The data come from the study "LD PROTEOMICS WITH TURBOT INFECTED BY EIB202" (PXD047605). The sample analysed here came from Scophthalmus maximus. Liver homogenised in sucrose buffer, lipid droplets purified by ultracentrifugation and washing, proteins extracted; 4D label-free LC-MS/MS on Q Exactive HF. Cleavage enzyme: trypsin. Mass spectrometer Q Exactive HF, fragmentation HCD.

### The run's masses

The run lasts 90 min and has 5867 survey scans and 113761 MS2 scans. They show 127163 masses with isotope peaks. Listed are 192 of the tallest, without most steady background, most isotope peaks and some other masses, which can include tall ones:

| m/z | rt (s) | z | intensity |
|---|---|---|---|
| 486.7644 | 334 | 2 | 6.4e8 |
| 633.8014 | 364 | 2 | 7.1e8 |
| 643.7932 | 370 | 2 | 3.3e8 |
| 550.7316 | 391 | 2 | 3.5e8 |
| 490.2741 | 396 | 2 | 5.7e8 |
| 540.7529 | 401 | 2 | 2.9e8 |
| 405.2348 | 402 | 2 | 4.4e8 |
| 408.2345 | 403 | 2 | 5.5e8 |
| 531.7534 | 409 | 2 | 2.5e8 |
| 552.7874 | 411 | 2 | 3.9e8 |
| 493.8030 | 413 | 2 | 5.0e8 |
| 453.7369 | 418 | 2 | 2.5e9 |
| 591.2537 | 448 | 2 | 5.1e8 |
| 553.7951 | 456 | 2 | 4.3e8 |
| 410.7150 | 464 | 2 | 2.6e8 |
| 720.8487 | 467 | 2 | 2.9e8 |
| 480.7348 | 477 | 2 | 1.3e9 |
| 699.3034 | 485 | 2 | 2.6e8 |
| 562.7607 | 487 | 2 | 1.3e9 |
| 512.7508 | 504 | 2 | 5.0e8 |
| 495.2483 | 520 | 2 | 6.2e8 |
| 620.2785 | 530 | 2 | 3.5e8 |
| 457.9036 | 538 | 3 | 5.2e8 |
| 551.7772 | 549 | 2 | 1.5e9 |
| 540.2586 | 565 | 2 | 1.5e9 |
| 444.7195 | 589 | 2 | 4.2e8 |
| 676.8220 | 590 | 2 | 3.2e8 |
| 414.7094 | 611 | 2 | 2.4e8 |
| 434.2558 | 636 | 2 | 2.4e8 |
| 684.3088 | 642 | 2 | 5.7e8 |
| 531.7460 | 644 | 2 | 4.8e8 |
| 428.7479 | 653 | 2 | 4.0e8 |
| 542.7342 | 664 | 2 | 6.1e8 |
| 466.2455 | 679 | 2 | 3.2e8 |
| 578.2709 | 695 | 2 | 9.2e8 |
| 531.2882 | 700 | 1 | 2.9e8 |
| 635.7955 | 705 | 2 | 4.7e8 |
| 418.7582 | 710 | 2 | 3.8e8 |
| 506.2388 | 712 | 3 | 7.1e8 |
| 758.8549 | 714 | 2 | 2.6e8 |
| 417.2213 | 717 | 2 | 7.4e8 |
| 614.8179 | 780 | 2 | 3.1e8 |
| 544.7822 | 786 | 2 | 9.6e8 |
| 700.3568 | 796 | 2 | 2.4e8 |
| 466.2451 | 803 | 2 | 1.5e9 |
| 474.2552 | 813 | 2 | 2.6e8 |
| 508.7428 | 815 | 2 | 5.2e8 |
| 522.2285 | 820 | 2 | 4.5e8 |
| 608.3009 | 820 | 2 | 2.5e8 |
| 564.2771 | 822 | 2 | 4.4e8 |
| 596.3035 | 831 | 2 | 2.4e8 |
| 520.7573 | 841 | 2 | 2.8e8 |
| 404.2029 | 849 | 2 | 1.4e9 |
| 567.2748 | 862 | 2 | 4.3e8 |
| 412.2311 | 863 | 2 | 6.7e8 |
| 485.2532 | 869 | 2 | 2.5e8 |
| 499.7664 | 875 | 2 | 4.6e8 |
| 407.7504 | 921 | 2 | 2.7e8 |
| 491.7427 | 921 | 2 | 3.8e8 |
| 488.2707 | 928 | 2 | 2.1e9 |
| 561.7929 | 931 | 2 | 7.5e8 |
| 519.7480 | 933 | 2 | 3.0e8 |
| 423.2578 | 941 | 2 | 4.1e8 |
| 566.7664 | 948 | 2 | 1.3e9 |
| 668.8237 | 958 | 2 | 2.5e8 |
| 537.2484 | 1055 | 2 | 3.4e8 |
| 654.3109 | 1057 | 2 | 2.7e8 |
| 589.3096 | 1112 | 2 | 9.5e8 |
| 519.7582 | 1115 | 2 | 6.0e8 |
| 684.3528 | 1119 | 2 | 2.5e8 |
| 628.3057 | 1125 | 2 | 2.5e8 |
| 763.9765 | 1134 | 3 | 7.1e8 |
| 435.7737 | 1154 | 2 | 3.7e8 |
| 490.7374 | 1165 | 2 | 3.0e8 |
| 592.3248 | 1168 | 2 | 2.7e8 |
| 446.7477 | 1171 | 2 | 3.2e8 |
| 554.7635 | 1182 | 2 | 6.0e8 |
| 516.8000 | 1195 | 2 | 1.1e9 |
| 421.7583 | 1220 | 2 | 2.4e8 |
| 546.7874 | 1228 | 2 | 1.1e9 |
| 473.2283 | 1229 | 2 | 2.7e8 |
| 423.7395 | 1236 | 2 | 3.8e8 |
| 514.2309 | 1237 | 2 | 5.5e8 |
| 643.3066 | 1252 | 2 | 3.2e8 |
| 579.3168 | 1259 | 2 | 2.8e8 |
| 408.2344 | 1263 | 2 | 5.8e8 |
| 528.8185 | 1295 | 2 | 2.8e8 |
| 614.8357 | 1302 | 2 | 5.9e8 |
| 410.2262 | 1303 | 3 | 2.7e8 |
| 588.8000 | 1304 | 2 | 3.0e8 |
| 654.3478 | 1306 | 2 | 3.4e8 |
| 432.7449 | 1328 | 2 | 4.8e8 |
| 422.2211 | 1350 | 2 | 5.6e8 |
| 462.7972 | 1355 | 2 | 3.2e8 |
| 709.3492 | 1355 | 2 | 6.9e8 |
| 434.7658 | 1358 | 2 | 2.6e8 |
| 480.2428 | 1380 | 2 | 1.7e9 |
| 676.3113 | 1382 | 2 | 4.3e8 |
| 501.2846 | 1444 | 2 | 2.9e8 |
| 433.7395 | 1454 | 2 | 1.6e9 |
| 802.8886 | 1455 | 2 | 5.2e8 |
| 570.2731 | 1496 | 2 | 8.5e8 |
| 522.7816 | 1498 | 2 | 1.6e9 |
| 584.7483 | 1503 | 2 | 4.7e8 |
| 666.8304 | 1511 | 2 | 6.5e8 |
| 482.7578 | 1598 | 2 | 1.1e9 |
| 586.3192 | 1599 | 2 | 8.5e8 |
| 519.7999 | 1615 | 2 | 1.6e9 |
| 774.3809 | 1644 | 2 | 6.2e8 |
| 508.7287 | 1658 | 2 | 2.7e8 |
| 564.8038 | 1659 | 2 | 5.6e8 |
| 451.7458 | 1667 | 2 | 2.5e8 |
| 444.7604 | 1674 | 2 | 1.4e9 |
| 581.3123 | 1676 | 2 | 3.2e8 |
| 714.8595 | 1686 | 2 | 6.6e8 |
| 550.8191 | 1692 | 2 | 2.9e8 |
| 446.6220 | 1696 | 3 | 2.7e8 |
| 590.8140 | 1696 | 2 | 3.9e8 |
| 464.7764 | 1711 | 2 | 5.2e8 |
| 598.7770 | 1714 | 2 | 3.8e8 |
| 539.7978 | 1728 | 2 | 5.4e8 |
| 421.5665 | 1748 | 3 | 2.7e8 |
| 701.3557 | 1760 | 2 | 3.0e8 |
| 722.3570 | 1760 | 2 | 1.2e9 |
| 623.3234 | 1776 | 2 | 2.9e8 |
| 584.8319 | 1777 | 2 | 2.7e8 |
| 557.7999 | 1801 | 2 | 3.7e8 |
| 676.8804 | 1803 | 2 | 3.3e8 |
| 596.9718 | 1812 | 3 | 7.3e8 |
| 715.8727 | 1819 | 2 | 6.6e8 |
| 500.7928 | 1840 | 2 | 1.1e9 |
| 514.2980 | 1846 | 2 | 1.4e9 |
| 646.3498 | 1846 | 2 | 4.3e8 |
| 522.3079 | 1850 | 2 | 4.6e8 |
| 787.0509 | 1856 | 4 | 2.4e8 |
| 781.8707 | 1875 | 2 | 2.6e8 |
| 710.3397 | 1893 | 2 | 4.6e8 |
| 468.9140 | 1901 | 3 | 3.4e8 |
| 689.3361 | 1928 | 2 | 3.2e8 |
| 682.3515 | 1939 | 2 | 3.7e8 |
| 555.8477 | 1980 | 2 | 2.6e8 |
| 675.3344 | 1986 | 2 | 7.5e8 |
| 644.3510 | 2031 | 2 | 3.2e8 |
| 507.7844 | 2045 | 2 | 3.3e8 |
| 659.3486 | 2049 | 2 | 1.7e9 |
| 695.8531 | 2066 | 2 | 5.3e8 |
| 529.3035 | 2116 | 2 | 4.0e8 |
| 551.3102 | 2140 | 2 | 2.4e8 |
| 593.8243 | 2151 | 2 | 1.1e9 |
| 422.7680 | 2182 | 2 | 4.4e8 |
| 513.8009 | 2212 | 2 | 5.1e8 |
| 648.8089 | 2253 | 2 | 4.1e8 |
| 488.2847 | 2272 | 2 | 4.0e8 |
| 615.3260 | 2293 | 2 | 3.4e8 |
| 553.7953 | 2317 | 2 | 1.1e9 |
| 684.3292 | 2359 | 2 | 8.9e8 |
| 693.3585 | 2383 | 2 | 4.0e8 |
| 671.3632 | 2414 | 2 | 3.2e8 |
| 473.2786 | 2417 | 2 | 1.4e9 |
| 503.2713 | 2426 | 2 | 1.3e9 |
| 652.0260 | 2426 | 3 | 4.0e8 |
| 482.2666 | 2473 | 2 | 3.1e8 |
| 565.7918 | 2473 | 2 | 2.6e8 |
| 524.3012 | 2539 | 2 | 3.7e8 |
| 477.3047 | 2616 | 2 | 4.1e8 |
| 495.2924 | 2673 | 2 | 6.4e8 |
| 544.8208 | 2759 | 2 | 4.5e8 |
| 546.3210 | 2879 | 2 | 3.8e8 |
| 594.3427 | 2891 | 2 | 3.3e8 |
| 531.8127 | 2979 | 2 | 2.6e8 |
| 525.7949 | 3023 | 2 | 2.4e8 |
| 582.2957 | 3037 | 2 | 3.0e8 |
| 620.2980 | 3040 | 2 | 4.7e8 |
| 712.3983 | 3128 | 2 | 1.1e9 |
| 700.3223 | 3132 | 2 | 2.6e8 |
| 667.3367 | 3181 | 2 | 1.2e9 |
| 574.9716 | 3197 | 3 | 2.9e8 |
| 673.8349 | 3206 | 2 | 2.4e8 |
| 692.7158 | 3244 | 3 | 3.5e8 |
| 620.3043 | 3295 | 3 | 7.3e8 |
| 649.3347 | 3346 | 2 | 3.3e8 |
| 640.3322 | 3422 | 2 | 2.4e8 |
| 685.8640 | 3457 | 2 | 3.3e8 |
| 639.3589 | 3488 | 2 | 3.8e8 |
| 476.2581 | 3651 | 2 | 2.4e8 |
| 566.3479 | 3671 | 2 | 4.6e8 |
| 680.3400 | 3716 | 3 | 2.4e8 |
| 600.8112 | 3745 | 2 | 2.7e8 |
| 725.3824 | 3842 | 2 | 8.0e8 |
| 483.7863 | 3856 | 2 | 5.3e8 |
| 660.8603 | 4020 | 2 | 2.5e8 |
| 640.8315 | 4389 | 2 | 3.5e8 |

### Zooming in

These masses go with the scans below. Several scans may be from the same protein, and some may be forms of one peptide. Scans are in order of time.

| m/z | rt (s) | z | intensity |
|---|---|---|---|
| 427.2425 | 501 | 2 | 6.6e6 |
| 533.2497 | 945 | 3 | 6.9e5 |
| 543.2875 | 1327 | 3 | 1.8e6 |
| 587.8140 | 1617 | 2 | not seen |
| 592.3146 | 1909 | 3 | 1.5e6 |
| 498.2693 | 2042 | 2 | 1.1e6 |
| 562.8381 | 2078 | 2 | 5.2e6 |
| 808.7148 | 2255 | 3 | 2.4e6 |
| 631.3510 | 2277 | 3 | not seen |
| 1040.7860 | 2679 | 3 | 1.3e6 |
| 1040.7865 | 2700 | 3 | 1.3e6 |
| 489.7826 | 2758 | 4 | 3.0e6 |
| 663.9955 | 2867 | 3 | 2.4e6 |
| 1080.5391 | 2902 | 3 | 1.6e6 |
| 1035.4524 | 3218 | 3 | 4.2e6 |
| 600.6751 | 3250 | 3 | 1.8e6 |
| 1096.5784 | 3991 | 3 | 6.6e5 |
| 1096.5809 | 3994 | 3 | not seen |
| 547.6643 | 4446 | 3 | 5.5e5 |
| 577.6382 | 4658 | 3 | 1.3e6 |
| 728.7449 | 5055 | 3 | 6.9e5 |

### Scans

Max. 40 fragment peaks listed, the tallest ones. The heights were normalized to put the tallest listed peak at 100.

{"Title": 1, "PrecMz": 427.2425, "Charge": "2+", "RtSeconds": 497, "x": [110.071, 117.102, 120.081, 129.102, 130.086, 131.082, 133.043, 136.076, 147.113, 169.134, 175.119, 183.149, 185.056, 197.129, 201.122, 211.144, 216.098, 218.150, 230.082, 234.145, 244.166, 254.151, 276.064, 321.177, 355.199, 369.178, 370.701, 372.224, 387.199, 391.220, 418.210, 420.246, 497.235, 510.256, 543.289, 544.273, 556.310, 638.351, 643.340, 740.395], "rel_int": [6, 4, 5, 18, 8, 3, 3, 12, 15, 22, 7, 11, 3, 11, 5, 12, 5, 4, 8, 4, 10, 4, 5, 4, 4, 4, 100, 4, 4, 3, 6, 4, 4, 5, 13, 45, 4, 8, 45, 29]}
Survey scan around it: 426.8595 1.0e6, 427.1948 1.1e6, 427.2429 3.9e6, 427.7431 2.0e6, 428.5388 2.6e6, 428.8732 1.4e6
Peak labels:
m/z 129.102: y1-H2O
m/z 130.086: y1-NH3
m/z 147.113: y1
m/z 169.134: internal PV-CO
m/z 183.149: a2
m/z 197.129: internal PV
m/z 211.144: b2
m/z 244.166: y2
m/z 254.151: internal PVG
m/z 355.199: y3-NH3
m/z 369.178: internal PVGD
m/z 370.701: y7++
m/z 372.224: y3
m/z 497.235: internal PVGDQ
m/z 544.273: y5
m/z 643.340: y6
m/z 740.395: y7
Putative peptide: LPVGDQPK
Confidence: high
Also possible: none

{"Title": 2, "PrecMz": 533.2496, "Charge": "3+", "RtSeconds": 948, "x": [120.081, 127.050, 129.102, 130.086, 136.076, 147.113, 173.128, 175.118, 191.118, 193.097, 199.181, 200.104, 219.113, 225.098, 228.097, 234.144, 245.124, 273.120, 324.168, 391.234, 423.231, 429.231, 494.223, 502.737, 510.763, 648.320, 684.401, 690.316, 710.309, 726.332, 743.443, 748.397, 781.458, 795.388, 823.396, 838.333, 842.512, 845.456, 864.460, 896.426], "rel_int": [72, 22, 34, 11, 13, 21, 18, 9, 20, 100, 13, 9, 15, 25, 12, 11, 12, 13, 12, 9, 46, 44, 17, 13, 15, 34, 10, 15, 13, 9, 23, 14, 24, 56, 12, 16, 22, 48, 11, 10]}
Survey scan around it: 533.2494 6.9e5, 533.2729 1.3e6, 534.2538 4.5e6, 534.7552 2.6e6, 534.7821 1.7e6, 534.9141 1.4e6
Peak labels:
m/z 120.081: F immonium
m/z 129.102: y1-H2O
m/z 130.086: y1-NH3
m/z 136.076: Y immonium
m/z 147.113: y1
m/z 191.118: a2
m/z 219.113: b2
m/z 690.316: y12++
Putative peptide: FAAEYC(+57.02)HTIEGTAK
Confidence: low
Also possible: none

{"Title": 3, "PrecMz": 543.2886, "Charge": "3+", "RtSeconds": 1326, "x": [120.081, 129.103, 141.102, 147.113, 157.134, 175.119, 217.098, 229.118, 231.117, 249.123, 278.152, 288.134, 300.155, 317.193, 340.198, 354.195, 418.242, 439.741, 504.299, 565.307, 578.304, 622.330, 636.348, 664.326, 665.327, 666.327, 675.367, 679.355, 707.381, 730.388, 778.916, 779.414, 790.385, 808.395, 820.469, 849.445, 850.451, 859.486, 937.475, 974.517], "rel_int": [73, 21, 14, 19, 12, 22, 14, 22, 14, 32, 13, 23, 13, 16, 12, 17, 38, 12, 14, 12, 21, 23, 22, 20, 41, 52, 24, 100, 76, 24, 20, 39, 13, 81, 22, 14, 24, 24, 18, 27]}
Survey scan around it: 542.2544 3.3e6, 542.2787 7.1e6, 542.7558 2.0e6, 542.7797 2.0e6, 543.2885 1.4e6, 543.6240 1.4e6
Peak labels:
m/z 120.081: F immonium
m/z 141.102: a2
m/z 175.119: y1
m/z 249.123: internal FT
m/z 300.155: internal IEG
m/z 317.193: y3
m/z 354.195: b7++
m/z 418.242: y4
m/z 565.307: y5
m/z 622.330: y6
m/z 636.348: internal PERPGV
m/z 679.355: y7
m/z 707.381: b7
m/z 730.388: y14++
m/z 778.916: y15++
m/z 790.385: y8-H2O
m/z 808.395: y8
m/z 820.469: b8
Putative peptide: APERPGVIEGGFTAAR
Confidence: high
Also possible: none

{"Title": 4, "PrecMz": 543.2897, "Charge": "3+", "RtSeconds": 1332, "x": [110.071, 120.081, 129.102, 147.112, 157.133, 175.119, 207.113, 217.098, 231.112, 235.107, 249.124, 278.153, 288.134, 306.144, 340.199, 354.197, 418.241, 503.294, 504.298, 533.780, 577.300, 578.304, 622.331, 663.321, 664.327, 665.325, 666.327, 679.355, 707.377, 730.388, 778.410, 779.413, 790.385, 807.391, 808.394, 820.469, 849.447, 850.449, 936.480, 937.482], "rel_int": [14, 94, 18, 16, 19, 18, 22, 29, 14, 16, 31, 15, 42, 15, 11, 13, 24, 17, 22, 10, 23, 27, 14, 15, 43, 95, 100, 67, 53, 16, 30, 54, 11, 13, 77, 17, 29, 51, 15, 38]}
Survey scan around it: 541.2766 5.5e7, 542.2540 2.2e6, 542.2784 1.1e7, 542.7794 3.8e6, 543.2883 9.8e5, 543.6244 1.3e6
Same precursor as scan 3 and at about the same time. Recurring here: that scan's b7++, b8, y1, y4, y6, y7, y8 and y14++.
Peak labels:
m/z 120.081: F immonium
m/z 175.119: y1
m/z 288.134: internal GFT-H2O
m/z 306.144: internal GFT
m/z 354.197: b7++
m/z 418.241: y4
m/z 622.331: y6
m/z 679.355: y7
m/z 707.377: b7
m/z 730.388: y14++
m/z 790.385: y8-H2O
m/z 808.394: y8
m/z 820.469: b8
Putative peptide: APERPGVIEGGFTAAR
Confidence: fairly high
Also possible: none

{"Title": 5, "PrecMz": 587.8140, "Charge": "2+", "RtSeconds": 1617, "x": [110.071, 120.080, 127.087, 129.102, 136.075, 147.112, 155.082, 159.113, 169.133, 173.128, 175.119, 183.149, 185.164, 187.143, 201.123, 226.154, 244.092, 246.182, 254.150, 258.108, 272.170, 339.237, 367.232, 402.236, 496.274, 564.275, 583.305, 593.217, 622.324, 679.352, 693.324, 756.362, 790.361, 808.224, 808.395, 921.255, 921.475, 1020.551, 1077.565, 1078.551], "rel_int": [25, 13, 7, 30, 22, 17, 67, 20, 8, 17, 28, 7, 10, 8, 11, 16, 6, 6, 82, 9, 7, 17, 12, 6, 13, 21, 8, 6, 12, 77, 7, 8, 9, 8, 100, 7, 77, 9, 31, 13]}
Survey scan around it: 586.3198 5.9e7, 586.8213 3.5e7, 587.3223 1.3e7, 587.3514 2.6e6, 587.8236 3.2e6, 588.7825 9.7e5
Against scan 3, this peptide measures about 453.23 Da lighter. The peaks in common include scan 3's y1, y6, y7 and y8. Moved by the same mass: scan 3's b7 to 254.150 (b3 here), b8 to 367.232 (b4 here).
Peak labels:
m/z 120.080: F immonium
m/z 127.087: a2
m/z 155.082: b2
m/z 175.119: y1
m/z 226.154: a3
m/z 244.092: internal EGG
m/z 254.150: b3
m/z 339.237: a4
m/z 367.232: b4
m/z 496.274: b5
m/z 622.324: y6
m/z 679.352: y7
m/z 808.395: y8
m/z 921.475: y9
m/z 1020.551: y10
m/z 1077.565: y11
Putative peptide: PGVIEGGFTAAR
Confidence: high
Also possible: none

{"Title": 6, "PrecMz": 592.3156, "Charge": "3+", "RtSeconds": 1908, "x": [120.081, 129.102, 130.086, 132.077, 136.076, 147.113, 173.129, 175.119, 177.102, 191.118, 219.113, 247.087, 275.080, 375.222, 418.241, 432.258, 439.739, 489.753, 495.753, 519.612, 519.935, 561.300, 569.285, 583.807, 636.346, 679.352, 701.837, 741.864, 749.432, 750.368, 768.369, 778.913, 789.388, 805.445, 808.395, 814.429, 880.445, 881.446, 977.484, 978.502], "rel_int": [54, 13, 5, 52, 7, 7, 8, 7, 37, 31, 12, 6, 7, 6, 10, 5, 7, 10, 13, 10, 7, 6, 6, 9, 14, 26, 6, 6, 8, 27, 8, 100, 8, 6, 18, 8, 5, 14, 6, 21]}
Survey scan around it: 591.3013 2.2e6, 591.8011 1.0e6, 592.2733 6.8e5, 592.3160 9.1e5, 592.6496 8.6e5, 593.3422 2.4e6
Relative to scan 4, the neutral mass is about 147.08 Da heavier. The peaks in common include scan 4's y1, y4, y7 and y8.
Peak labels:
m/z 120.081: F immonium
m/z 175.119: y1
m/z 191.118: a2
m/z 219.113: b2
m/z 418.241: y4
m/z 519.612: y15+++
m/z 636.346: internal PERPGV
m/z 679.352: y7
m/z 778.913: y15++
m/z 808.395: y8
m/z 814.429: y16++
Putative peptide: FAPERPGVIEGGFTAAR
Confidence: fairly high
Also possible: none

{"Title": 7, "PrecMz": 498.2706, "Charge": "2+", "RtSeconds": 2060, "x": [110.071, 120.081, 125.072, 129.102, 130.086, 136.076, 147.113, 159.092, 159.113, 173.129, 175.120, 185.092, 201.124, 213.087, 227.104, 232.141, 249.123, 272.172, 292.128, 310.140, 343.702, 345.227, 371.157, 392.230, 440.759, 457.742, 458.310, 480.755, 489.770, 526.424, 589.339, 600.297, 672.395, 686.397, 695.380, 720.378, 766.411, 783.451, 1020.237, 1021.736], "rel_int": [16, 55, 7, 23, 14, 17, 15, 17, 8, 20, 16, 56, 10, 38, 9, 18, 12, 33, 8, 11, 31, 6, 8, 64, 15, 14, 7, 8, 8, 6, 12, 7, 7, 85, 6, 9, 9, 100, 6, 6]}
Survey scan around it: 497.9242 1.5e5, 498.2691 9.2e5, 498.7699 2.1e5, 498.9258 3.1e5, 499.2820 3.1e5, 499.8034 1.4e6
Peak labels:
m/z 120.081: F immonium
m/z 175.120: y1
m/z 185.092: a2
m/z 213.087: b2
m/z 272.172: y2
m/z 292.128: b3-H2O
m/z 310.140: b3
m/z 343.702: y6++
m/z 392.230: y7++
m/z 440.759: y8++
m/z 589.339: y5
m/z 686.397: y6
m/z 783.451: y7
Putative peptide: DPPPGFLPR
Confidence: high
Also possible: none

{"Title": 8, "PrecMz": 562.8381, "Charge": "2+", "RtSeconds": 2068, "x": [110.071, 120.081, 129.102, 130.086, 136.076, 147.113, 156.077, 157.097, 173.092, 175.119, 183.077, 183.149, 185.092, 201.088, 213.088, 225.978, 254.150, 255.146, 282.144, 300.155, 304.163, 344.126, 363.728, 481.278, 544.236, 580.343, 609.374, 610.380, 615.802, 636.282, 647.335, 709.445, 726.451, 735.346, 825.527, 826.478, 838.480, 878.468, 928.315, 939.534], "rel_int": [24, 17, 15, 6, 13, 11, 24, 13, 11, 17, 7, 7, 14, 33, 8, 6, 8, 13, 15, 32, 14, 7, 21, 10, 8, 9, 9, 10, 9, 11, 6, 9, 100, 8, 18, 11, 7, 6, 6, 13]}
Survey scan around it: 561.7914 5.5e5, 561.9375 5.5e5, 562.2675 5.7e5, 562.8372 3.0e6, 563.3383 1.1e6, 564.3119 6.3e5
Peak labels:
m/z 129.102: y1-H2O
m/z 130.086: y1-NH3
m/z 147.113: y1
m/z 173.092: a2
m/z 183.077: b2-H2O
m/z 201.088: b2
m/z 282.144: b3-H2O
m/z 300.155: b3
m/z 363.728: y7++
m/z 481.278: internal PLAQA
m/z 580.343: internal PLAQAV
m/z 726.451: y7
m/z 825.527: y8
Putative peptide: EAVVPLAQAVK
Confidence: fairly high
Also possible: none

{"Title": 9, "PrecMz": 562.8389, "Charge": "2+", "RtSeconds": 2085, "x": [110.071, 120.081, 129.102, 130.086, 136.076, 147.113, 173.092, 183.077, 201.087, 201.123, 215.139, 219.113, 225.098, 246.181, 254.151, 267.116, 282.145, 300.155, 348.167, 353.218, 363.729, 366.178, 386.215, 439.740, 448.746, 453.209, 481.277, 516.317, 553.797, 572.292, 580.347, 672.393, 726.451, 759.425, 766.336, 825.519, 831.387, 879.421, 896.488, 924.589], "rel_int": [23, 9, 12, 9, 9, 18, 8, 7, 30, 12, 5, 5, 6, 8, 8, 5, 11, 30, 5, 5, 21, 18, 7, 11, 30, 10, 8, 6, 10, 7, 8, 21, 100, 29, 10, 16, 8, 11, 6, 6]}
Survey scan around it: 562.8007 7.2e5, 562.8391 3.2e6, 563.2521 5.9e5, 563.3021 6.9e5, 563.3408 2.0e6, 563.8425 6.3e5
Same precursor as scan 8 and at about the same time. The peaks in common include that scan's b2, b3, y1, y7, y7++ and y8.
Peak labels:
m/z 129.102: y1-H2O
m/z 130.086: y1-NH3
m/z 147.113: y1
m/z 173.092: a2
m/z 183.077: b2-H2O
m/z 201.087: b2
m/z 246.181: y2
m/z 282.145: b3-H2O
m/z 300.155: b3
m/z 363.729: y7++
m/z 481.277: internal PLAQA
m/z 516.317: y5
m/z 580.347: internal PLAQAV
m/z 726.451: y7
m/z 825.519: y8
m/z 924.589: y9
Putative peptide: EAVVPLAQAVK
Confidence: high
Also possible: none

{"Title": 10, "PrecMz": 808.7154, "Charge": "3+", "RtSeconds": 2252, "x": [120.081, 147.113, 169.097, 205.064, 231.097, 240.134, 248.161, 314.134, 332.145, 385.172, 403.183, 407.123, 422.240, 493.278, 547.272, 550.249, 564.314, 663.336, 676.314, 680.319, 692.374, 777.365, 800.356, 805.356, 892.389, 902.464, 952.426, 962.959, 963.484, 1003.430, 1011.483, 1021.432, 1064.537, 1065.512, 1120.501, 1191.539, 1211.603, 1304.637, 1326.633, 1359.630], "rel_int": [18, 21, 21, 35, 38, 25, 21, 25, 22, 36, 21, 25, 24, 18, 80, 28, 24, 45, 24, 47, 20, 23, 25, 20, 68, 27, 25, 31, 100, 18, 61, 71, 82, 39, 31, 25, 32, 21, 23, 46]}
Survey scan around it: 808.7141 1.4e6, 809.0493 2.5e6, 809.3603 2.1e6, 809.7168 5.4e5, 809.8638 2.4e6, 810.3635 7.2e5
Peak labels:
m/z 147.113: y1
m/z 169.097: internal AP
m/z 231.097: b2
m/z 240.134: internal PAA
m/z 248.161: y2
m/z 314.134: b3-H2O
m/z 332.145: b3
m/z 385.172: b4-H2O
m/z 403.183: b4
m/z 547.272: y5
m/z 550.249: internal PPPEE
m/z 663.336: internal PPPEEL
m/z 676.314: y6
m/z 680.319: y13++
m/z 805.356: y7
m/z 892.389: y8
m/z 952.426: b9
m/z 962.959: y18++
m/z 1003.430: y9-H2O
m/z 1011.483: y19++
m/z 1021.432: y9
m/z 1065.512: b10
m/z 1120.501: y10
m/z 1191.539: y11
m/z 1304.637: b13
m/z 1359.630: y13
Putative peptide: TETAPPPEELPAAVESEEPSDTK
Confidence: high
Also possible: none
Probably co-isolated: M(+15.99)GSDFTGDVQAAFQK, charge 2, m/z 809.36; its peaks: b2 205.064, b4 407.123, y3 422.240, y4 493.278, y5 564.314, y6 692.374, y9 963.484, y10 1064.537, y11 1211.603, y12 1326.633

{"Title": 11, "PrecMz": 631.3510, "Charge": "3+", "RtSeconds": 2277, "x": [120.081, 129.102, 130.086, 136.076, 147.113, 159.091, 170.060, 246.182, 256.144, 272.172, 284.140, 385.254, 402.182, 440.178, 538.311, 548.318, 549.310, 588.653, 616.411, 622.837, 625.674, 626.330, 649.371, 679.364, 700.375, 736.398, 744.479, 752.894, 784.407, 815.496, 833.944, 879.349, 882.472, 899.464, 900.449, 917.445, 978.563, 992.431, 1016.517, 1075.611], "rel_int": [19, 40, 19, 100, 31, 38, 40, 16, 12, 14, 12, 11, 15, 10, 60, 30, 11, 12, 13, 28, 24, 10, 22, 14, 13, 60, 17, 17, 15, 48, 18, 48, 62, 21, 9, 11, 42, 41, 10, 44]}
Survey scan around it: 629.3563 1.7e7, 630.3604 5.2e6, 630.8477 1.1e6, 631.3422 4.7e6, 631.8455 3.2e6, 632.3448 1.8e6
Peak labels:
m/z 120.081: F immonium
m/z 129.102: y1-H2O
m/z 130.086: y1-NH3
m/z 136.076: Y immonium
m/z 147.113: y1
m/z 256.144: b5++
m/z 588.653: y15+++
m/z 625.674: p-NH3+++
m/z 679.364: b12++
m/z 752.894: b13++
m/z 784.407: y13++
m/z 833.944: y14++
m/z 882.472: y15++
Putative peptide: KPVADAIRDEYVFLQK
Confidence: fairly high
Also possible: none
Probably co-isolated: LPAHDDDDLYSTYIPR, charge 3, m/z 630.97; its peaks: y2 272.172, y3 385.254, y4 548.318, y5 649.371, y6 736.398, b8 879.349, y7 899.464, b9 992.431

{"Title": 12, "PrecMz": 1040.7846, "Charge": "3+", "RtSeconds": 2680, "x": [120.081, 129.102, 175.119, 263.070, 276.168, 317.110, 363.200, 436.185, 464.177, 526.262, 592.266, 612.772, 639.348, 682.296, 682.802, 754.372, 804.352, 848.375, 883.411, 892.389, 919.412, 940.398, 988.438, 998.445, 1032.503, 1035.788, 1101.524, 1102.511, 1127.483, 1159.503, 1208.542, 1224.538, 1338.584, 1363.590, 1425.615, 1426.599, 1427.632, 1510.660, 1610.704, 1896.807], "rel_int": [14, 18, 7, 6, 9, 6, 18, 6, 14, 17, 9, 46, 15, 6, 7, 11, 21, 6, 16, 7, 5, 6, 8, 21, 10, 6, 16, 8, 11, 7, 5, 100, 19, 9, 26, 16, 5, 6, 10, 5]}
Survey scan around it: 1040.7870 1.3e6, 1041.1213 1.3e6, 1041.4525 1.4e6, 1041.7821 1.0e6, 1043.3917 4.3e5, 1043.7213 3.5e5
Peak labels:
m/z 120.081: F immonium
m/z 175.119: y1
m/z 263.070: internal M(+15.99)D
m/z 276.168: y2
m/z 317.110: b4
m/z 363.200: y3
m/z 436.185: a5
m/z 464.177: b5
m/z 526.262: y4
m/z 592.266: b6
m/z 612.772: y10++
m/z 639.348: y5
m/z 682.296: b13++
m/z 682.802: b13++ M+1
m/z 754.372: y6
m/z 804.352: b8
m/z 848.375: b16++
m/z 883.411: y7
m/z 940.398: b18-NH3++
m/z 988.438: b10
m/z 998.445: y8
m/z 1101.524: b11
m/z 1127.483: y9
m/z 1224.538: y10
m/z 1338.584: y11
m/z 1363.590: b13
m/z 1425.615: y12
m/z 1510.660: b14
m/z 1610.704: y14
m/z 1896.807: b18
Putative peptide: GGSDFKPDPSLM(+15.99)DFGQSNPEDEDLYSTR
Confidence: high
Also possible: none

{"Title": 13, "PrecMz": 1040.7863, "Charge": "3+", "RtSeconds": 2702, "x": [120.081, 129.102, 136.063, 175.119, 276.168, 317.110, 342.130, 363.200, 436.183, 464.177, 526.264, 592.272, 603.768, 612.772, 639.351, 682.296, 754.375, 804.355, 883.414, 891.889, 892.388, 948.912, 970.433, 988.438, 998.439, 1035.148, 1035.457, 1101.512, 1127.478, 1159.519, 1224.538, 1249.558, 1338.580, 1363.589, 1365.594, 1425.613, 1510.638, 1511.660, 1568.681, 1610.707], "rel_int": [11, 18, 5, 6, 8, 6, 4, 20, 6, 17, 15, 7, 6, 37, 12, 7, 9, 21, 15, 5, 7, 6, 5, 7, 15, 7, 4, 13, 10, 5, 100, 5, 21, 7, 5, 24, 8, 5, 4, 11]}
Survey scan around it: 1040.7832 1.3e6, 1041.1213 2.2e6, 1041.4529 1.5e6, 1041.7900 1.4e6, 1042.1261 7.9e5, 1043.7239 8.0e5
Same precursor as scan 12 and at about the same time. Shared peaks include scan 12's y7, y8, y9, y10, y10++, y11, y12 and y14.
Peak labels:
m/z 120.081: F immonium
m/z 175.119: y1
m/z 276.168: y2
m/z 317.110: b4
m/z 342.130: internal PED
m/z 363.200: y3
m/z 436.183: a5
m/z 464.177: b5
m/z 526.264: y4
m/z 592.272: b6
m/z 603.768: y10-H2O++
m/z 612.772: y10++
m/z 639.351: y5
m/z 682.296: b13++
m/z 754.375: y6
m/z 804.355: b8
m/z 883.414: y7
m/z 891.889: b17++
m/z 892.388: b17++ M+1
m/z 948.912: b18++
m/z 970.433: b10-H2O
m/z 988.438: b10
m/z 998.439: y8
m/z 1101.512: b11
m/z 1127.478: y9
m/z 1224.538: y10
m/z 1338.580: y11
m/z 1363.589: b13
m/z 1425.613: y12
m/z 1510.638: b14
m/z 1610.707: y14
Putative peptide: GGSDFKPDPSLM(+15.99)DFGQSNPEDEDLYSTR
Confidence: high
Also possible: none

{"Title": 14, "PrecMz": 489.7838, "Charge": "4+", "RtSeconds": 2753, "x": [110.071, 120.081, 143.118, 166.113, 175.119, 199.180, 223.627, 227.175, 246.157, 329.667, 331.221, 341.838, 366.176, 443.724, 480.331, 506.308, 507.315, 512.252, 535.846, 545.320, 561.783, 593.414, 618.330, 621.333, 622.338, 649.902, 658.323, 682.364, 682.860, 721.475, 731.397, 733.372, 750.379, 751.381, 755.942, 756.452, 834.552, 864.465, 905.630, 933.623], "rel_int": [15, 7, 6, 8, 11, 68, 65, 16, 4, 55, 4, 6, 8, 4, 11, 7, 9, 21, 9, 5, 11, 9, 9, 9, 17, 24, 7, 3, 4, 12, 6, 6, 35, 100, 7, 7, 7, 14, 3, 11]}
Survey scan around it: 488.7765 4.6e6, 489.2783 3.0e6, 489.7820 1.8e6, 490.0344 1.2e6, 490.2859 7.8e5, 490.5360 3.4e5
Peak labels:
m/z 110.071: H immonium
m/z 166.113: y2++
m/z 175.119: y1
m/z 223.627: y3++
m/z 329.667: y5++
m/z 331.221: y2
m/z 341.838: y8+++
m/z 366.176: internal HID
m/z 443.724: y7++
m/z 480.331: b4
m/z 512.252: y8++
m/z 535.846: b9++
m/z 561.783: y9++
m/z 593.414: b5
m/z 618.330: y10++
m/z 649.902: b11++
m/z 658.323: y5
m/z 682.364: y11++
m/z 682.860: y11++ M+1
m/z 721.475: b6
m/z 755.942: b13++
m/z 834.552: b7
m/z 905.630: a8
m/z 933.623: b8
Putative peptide: RPLILQLVHIDPDDRR
Confidence: high
Also possible: none
Probably co-isolated: LIEDFLAR, charge 2, m/z 488.78; its peaks: b2 227.175, y2 246.157, y4 506.308, y5 621.333, b6 731.397, y6 750.379

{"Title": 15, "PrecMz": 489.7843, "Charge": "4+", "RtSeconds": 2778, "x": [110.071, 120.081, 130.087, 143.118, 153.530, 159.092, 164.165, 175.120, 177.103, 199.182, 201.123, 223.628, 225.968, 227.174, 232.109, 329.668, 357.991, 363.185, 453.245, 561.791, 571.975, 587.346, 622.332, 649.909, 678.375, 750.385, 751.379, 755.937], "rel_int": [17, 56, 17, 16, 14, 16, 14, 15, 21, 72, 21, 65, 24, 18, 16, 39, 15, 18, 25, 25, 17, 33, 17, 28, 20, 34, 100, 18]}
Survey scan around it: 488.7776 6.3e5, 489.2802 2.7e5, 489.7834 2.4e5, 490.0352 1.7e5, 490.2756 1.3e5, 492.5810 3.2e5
The same precursor as scan 14 and at about the same time. Shared peaks include that scan's b11++, b13++, y1, y3++, y5++ and y9++.
Peak labels:
m/z 110.071: H immonium
m/z 175.120: y1
m/z 223.628: y3++
m/z 329.668: y5++
m/z 561.791: y9++
m/z 649.909: b11++
m/z 755.937: b13++
Putative peptide: RPLILQLVHIDPDDRR
Confidence: fairly high
Also possible: none

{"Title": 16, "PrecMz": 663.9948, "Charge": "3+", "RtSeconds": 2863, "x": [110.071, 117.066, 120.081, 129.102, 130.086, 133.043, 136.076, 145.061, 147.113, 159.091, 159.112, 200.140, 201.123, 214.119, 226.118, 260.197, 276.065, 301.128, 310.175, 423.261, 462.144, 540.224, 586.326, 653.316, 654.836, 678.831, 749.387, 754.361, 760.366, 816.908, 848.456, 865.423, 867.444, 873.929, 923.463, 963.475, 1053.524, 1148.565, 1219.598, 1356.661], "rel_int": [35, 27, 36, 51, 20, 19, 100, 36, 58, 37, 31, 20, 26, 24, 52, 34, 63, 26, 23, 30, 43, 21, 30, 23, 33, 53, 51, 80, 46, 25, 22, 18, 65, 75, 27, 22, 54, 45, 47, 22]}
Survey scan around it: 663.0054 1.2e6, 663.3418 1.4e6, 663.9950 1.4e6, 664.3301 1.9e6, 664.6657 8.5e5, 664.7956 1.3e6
Peak labels:
m/z 110.071: H immonium
m/z 117.066: a2
m/z 129.102: y1-H2O
m/z 130.086: y1-NH3
m/z 136.076: Y immonium
m/z 145.061: b2
m/z 147.113: y1
m/z 214.119: internal VN
m/z 226.118: b3-H2O
m/z 260.197: y2
m/z 301.128: internal YH
m/z 423.261: y3
m/z 586.326: y4
m/z 678.831: y11++
m/z 749.387: y5
m/z 760.366: y12++
m/z 816.908: y13++
m/z 848.456: y6
m/z 865.423: y14-NH3++
m/z 873.929: y14++
m/z 923.463: y15++
m/z 963.475: y7
m/z 1148.565: y9
m/z 1219.598: y10
m/z 1356.661: y11
Putative peptide: GSVNLYHAGQDVYYYLK
Confidence: high
Also possible: none

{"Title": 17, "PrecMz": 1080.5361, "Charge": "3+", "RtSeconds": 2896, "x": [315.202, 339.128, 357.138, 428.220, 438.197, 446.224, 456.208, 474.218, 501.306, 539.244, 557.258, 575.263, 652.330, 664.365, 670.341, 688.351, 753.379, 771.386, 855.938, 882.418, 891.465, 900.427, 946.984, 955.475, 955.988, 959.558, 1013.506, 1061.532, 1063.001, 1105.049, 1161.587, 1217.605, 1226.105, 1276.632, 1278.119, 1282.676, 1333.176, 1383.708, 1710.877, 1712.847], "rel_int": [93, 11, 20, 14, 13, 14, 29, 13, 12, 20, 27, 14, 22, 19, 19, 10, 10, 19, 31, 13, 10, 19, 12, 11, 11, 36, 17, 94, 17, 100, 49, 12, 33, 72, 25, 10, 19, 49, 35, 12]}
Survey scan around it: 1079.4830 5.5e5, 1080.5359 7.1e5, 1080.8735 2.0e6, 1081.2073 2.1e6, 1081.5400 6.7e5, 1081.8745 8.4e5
Peak labels:
m/z 315.202: y3
m/z 357.138: b4-H2O
m/z 446.224: a5
m/z 456.208: b5-H2O
m/z 474.218: b5
m/z 501.306: y5
m/z 557.258: b6-H2O
m/z 575.263: b6
m/z 664.365: y6
m/z 670.341: b7-H2O
m/z 688.351: b7
m/z 771.386: b8-H2O
m/z 855.938: y16++
m/z 891.465: y17++
m/z 900.427: b9-H2O
m/z 946.984: y18-NH3++
m/z 955.475: y18++
m/z 959.558: y9
m/z 1013.506: b10-H2O
m/z 1061.532: y20++
m/z 1105.049: y21++
m/z 1161.587: y22++
m/z 1217.605: y23-NH3++
m/z 1226.105: y23++
m/z 1276.632: y24++
m/z 1282.676: y12
m/z 1333.176: y25++
m/z 1383.708: y13
m/z 1710.877: y16
Putative peptide: EASSVTLTEISPDQAPTETHADPVVYSVPAK
Confidence: high
Also possible: none

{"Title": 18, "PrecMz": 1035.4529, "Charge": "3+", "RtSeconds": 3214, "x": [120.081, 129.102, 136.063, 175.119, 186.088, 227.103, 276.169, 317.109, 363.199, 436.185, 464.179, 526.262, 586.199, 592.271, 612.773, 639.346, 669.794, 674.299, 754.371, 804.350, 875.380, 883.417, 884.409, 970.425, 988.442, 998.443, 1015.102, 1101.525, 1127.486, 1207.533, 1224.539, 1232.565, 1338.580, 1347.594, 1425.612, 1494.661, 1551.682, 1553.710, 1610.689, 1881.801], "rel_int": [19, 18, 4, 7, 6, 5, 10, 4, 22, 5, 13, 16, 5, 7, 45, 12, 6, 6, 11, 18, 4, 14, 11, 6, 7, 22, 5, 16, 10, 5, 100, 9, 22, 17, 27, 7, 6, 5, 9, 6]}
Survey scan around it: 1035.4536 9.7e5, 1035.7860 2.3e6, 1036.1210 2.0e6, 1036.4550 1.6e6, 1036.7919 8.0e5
Relative to scan 12, this peptide measures about 16.00 Da lighter. The peaks in common include that scan's y7, y8, y9, y10, y10++, y11, y12 and y14. Moved by the same mass, divided by the ion's charge: scan 12's b13 to 1347.594, b13++ to 674.299, b14 to 1494.661.
Peak labels:
m/z 120.081: F immonium
m/z 175.119: y1
m/z 186.088: internal GQ
m/z 227.103: internal PE
m/z 276.169: y2
m/z 317.109: b4
m/z 363.199: y3
m/z 436.185: a5
m/z 464.179: b5
m/z 526.262: y4
m/z 586.199: internal PEDED
m/z 592.271: b6
m/z 612.773: y10++
m/z 639.346: y5
m/z 669.794: y11++
m/z 674.299: b13++
m/z 754.371: y6
m/z 804.350: b8
m/z 875.380: b17-NH3++
m/z 883.417: y7
m/z 970.425: b10-H2O
m/z 988.442: b10
m/z 998.443: y8
m/z 1101.525: b11
m/z 1127.486: y9
m/z 1224.539: y10
m/z 1232.565: b12
m/z 1338.580: y11
m/z 1347.594: b13
m/z 1425.612: y12
m/z 1494.661: b14
m/z 1551.682: b15
m/z 1610.689: y14
Putative peptide: GGSDFKPDPSLMDFGQSNPEDEDLYSTR
Confidence: high
Also possible: none

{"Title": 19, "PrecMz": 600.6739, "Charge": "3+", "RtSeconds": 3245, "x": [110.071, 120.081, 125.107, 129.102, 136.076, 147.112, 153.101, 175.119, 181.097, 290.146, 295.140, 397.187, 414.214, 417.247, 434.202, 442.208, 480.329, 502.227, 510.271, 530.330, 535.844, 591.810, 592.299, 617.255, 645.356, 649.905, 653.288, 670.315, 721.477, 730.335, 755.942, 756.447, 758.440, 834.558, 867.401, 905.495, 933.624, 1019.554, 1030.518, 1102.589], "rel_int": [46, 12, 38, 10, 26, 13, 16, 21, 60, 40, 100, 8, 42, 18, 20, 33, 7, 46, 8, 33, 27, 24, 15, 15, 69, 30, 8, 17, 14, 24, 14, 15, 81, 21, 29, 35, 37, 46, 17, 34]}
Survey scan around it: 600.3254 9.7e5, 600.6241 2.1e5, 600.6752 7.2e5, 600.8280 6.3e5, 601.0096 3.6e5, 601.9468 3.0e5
Against scan 14, this peptide measures about 156.11 Da lighter. Recurring here: scan 14's b4, b6, b7, b8, b9++, b11++, b13++ and y1. Shifted by that mass, divided by the ion's charge: scan 14's y5 to 502.227 (y4 here), y8++ to 434.202 (y7++ here).
Peak labels:
m/z 110.071: H immonium
m/z 175.119: y1
m/z 290.146: y2
m/z 434.202: y7++
m/z 480.329: b4
m/z 502.227: y4
m/z 535.844: b9++
m/z 617.255: y5
m/z 649.905: b11++
m/z 721.477: b6
m/z 730.335: y6
m/z 755.942: b13++
m/z 756.447: b13++ M+1
m/z 834.558: b7
m/z 867.401: y7
m/z 933.624: b8
Putative peptide: RPLILQLVHIDPDDR
Confidence: high
Also possible: none

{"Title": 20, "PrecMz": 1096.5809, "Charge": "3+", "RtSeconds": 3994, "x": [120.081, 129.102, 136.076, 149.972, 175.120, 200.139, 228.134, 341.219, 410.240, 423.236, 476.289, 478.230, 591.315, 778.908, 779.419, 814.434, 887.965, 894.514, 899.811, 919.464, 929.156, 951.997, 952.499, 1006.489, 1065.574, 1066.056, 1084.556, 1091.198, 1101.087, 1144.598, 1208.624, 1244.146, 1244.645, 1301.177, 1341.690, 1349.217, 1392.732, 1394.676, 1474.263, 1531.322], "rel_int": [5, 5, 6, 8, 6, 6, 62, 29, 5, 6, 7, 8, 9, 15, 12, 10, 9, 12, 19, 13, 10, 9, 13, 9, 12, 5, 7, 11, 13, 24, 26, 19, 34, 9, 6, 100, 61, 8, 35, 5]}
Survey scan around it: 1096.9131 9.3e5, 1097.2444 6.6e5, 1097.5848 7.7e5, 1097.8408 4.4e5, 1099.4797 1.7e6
Relative to scan 6, the neutral mass is about 1512.80 Da heavier. Recurring here: that scan's y1, y15++ and y16++.
Peak labels:
m/z 120.081: F immonium
m/z 136.076: Y immonium
m/z 175.120: y1
m/z 200.139: a2
m/z 228.134: b2
m/z 341.219: b3
m/z 410.240: internal PLAQ
m/z 478.230: internal NIYS
m/z 591.315: b5
m/z 778.908: y15++
m/z 814.434: y16++
m/z 887.965: y17++
m/z 951.997: y18++
m/z 952.499: y18++ M+1
m/z 1065.574: y20++
m/z 1101.087: y21++
m/z 1144.598: y22++
m/z 1208.624: y23++
m/z 1244.146: y24++
m/z 1244.645: y24++ M+1
m/z 1349.217: y26++
m/z 1392.732: y27++
m/z 1474.263: y28++
Putative peptide: LNIYSPLAQSAQVQFAPERPGVIEGGFTAAR
Confidence: fairly high
Also possible: none

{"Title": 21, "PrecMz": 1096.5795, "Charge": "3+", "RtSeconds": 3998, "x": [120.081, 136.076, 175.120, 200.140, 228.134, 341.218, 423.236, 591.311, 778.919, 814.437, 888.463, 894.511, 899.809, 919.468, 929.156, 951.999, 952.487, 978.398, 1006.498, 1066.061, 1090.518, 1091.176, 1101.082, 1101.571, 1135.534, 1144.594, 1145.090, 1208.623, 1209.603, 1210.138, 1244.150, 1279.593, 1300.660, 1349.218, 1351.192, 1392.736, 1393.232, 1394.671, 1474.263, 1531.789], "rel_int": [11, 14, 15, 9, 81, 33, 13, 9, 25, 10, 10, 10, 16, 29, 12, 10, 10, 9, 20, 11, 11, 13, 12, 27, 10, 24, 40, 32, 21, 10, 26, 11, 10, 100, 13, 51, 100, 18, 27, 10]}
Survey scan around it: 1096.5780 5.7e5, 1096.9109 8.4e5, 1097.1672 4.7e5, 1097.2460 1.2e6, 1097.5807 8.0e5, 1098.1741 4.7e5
Same precursor as scan 20 and at about the same time. Recurring here: that scan's y18++, y21++, y22++, y23++, y24++, y26++, y27++ and y28++.
Peak labels:
m/z 120.081: F immonium
m/z 136.076: Y immonium
m/z 175.120: y1
m/z 200.140: a2
m/z 228.134: b2
m/z 341.218: b3
m/z 591.311: b5
m/z 778.919: y15++
m/z 814.437: y16++
m/z 951.999: y18++
m/z 1101.082: y21++
m/z 1144.594: y22++
m/z 1145.090: y22++ M+1
m/z 1208.623: y23++
m/z 1244.150: y24++
m/z 1300.660: y25++
m/z 1349.218: y26++
m/z 1392.736: y27++
m/z 1393.232: y27++ M+1
m/z 1474.263: y28++
Putative peptide: LNIYSPLAQSAQVQFAPERPGVIEGGFTAAR
Confidence: fairly high
Also possible: none

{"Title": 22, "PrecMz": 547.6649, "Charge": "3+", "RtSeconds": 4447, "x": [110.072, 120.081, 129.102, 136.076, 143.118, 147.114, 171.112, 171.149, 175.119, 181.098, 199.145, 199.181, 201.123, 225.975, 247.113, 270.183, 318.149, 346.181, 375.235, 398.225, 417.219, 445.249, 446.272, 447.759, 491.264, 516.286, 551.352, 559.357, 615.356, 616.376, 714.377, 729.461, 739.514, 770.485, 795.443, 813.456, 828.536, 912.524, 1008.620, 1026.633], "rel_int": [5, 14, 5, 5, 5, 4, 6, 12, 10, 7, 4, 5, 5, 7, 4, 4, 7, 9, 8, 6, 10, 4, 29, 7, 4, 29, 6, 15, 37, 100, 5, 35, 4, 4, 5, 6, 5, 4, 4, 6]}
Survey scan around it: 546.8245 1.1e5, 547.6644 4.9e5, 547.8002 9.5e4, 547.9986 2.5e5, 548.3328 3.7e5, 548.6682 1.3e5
Peak labels:
m/z 143.118: internal VA-CO
m/z 171.112: internal VA
m/z 171.149: a2
m/z 175.119: y1
m/z 199.145: b2
m/z 201.123: internal TV
m/z 247.113: internal VM(+15.99)
m/z 270.183: internal VAV
m/z 318.149: internal M(+15.99)VA
m/z 346.181: b3
m/z 375.235: y3
m/z 417.219: internal VM(+15.99)VA
m/z 445.249: b4
m/z 446.272: y4
m/z 516.286: b5
m/z 551.352: b6-CH4SO
m/z 559.357: y5
m/z 615.356: b6
m/z 616.376: y6
m/z 729.461: y7
m/z 795.443: b8-H2O
m/z 813.456: b8
m/z 828.536: y8
m/z 912.524: b9
m/z 1008.620: y10-H2O
m/z 1026.633: y10
Putative peptide: VVM(+15.99)VAVPTVLGIASIR
Confidence: high
Also possible: none

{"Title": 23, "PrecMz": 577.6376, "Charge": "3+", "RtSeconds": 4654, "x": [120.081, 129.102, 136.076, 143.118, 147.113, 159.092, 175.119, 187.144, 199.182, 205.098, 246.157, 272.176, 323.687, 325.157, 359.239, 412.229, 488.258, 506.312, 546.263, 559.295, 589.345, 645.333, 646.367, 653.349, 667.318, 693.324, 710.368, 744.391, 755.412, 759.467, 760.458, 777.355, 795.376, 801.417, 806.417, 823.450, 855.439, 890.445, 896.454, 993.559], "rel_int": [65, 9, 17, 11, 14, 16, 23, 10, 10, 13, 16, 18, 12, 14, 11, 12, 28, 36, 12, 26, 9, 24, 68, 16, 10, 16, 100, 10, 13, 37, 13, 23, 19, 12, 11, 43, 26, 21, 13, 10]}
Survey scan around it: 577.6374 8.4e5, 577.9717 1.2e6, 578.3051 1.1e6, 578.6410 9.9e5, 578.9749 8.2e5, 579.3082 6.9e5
Peak labels:
m/z 120.081: F immonium
m/z 175.119: y1
m/z 205.098: b2
m/z 246.157: y2
m/z 359.239: y3
m/z 412.229: y7++
m/z 506.312: y4
m/z 589.345: y5-CH4SO
m/z 646.367: y6-CH4SO
m/z 653.349: y5
m/z 667.318: b6
m/z 710.368: y6
m/z 777.355: b8-H2O
m/z 795.376: b8
m/z 806.417: y7-NH3
m/z 823.450: y7
m/z 890.445: b9-H2O
m/z 993.559: y9
Putative peptide: FGTITM(+15.99)AGLLGM(+15.99)FLAR
Confidence: high
Also possible: none

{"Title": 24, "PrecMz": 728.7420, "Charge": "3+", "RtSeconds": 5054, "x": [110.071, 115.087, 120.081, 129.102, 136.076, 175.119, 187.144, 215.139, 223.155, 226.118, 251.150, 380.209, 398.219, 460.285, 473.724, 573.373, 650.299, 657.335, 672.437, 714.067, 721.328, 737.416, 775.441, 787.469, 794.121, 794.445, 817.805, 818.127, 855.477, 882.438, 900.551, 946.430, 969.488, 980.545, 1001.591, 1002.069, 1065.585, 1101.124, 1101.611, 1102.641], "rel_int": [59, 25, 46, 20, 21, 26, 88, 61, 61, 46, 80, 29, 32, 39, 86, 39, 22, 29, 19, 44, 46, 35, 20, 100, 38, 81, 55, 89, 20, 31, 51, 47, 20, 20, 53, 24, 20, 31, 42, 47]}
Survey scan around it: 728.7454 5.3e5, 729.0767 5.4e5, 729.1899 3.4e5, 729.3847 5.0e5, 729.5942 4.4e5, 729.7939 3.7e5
Peak labels:
m/z 175.119: y1
m/z 187.144: a2
m/z 215.139: b2
m/z 460.285: y4
m/z 573.373: y5
m/z 672.437: y6
m/z 787.469: y7
m/z 900.551: y8
m/z 969.488: b10
m/z 1001.591: y9
m/z 1102.641: y10
Putative peptide: TLESVDPLGGLTTIDVLTAIR
Confidence: high
Also possible: none

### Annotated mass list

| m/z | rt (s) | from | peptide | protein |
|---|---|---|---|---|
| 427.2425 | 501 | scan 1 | LPVGDQPK | dnm1l |
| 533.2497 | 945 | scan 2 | FAAEYC(+57.02)HTIEGTAK (uncertain) | dnm1l, if the peptide is right |
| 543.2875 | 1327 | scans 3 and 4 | APERPGVIEGGFTAAR | apool |
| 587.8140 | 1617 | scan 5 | PGVIEGGFTAAR | apool |
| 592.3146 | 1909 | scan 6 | FAPERPGVIEGGFTAAR | apool |
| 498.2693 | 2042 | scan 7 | DPPPGFLPR | apool |
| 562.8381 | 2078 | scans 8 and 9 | EAVVPLAQAVK | apool |
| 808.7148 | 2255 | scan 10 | TETAPPPEELPAAVESEEPSDTK | apool |
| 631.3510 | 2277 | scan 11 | KPVADAIRDEYVFLQK | dnm1l |
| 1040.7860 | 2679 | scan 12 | GGSDFKPDPSLM(+15.99)DFGQSNPEDEDLYSTR | apool |
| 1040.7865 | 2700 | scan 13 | GGSDFKPDPSLM(+15.99)DFGQSNPEDEDLYSTR | apool |
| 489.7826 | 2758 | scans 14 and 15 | RPLILQLVHIDPDDRR | dnm1l |
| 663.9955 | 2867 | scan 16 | GSVNLYHAGQDVYYYLK | apool |
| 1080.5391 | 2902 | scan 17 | EASSVTLTEISPDQAPTETHADPVVYSVPAK | apool |
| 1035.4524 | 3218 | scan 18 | GGSDFKPDPSLMDFGQSNPEDEDLYSTR | apool |
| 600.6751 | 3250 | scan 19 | RPLILQLVHIDPDDR | dnm1l |
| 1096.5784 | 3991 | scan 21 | LNIYSPLAQSAQVQFAPERPGVIEGGFTAAR | apool |
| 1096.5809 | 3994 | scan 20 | LNIYSPLAQSAQVQFAPERPGVIEGGFTAAR | apool |
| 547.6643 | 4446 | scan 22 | VVM(+15.99)VAVPTVLGIASIR | apool |
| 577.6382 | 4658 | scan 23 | FGTITM(+15.99)AGLLGM(+15.99)FLAR | apool |
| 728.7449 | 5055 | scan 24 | TLESVDPLGGLTTIDVLTAIR | dnm1l |

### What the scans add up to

- Scans 1, 11, 14, 15, 19 and 24: 5 peptides of Dynamin-1-like protein (dnm1l, A0A8D3A760). These scans cover residues 61-76, 148-155, 251-266 and 372-392 of its 744 residues. Scan 2 may belong here too.
- Scans 3, 4, 5, 6, 7, 8, 9, 10, 12, 13, 16, 17, 18, 20, 21, 22 and 23: 12 peptides of MICOS complex subunit (apool, A0A8D3AHQ0). These scans cover residues 5-20, 38-79, 88-129, 252-305 and 480-507 of its 508 residues.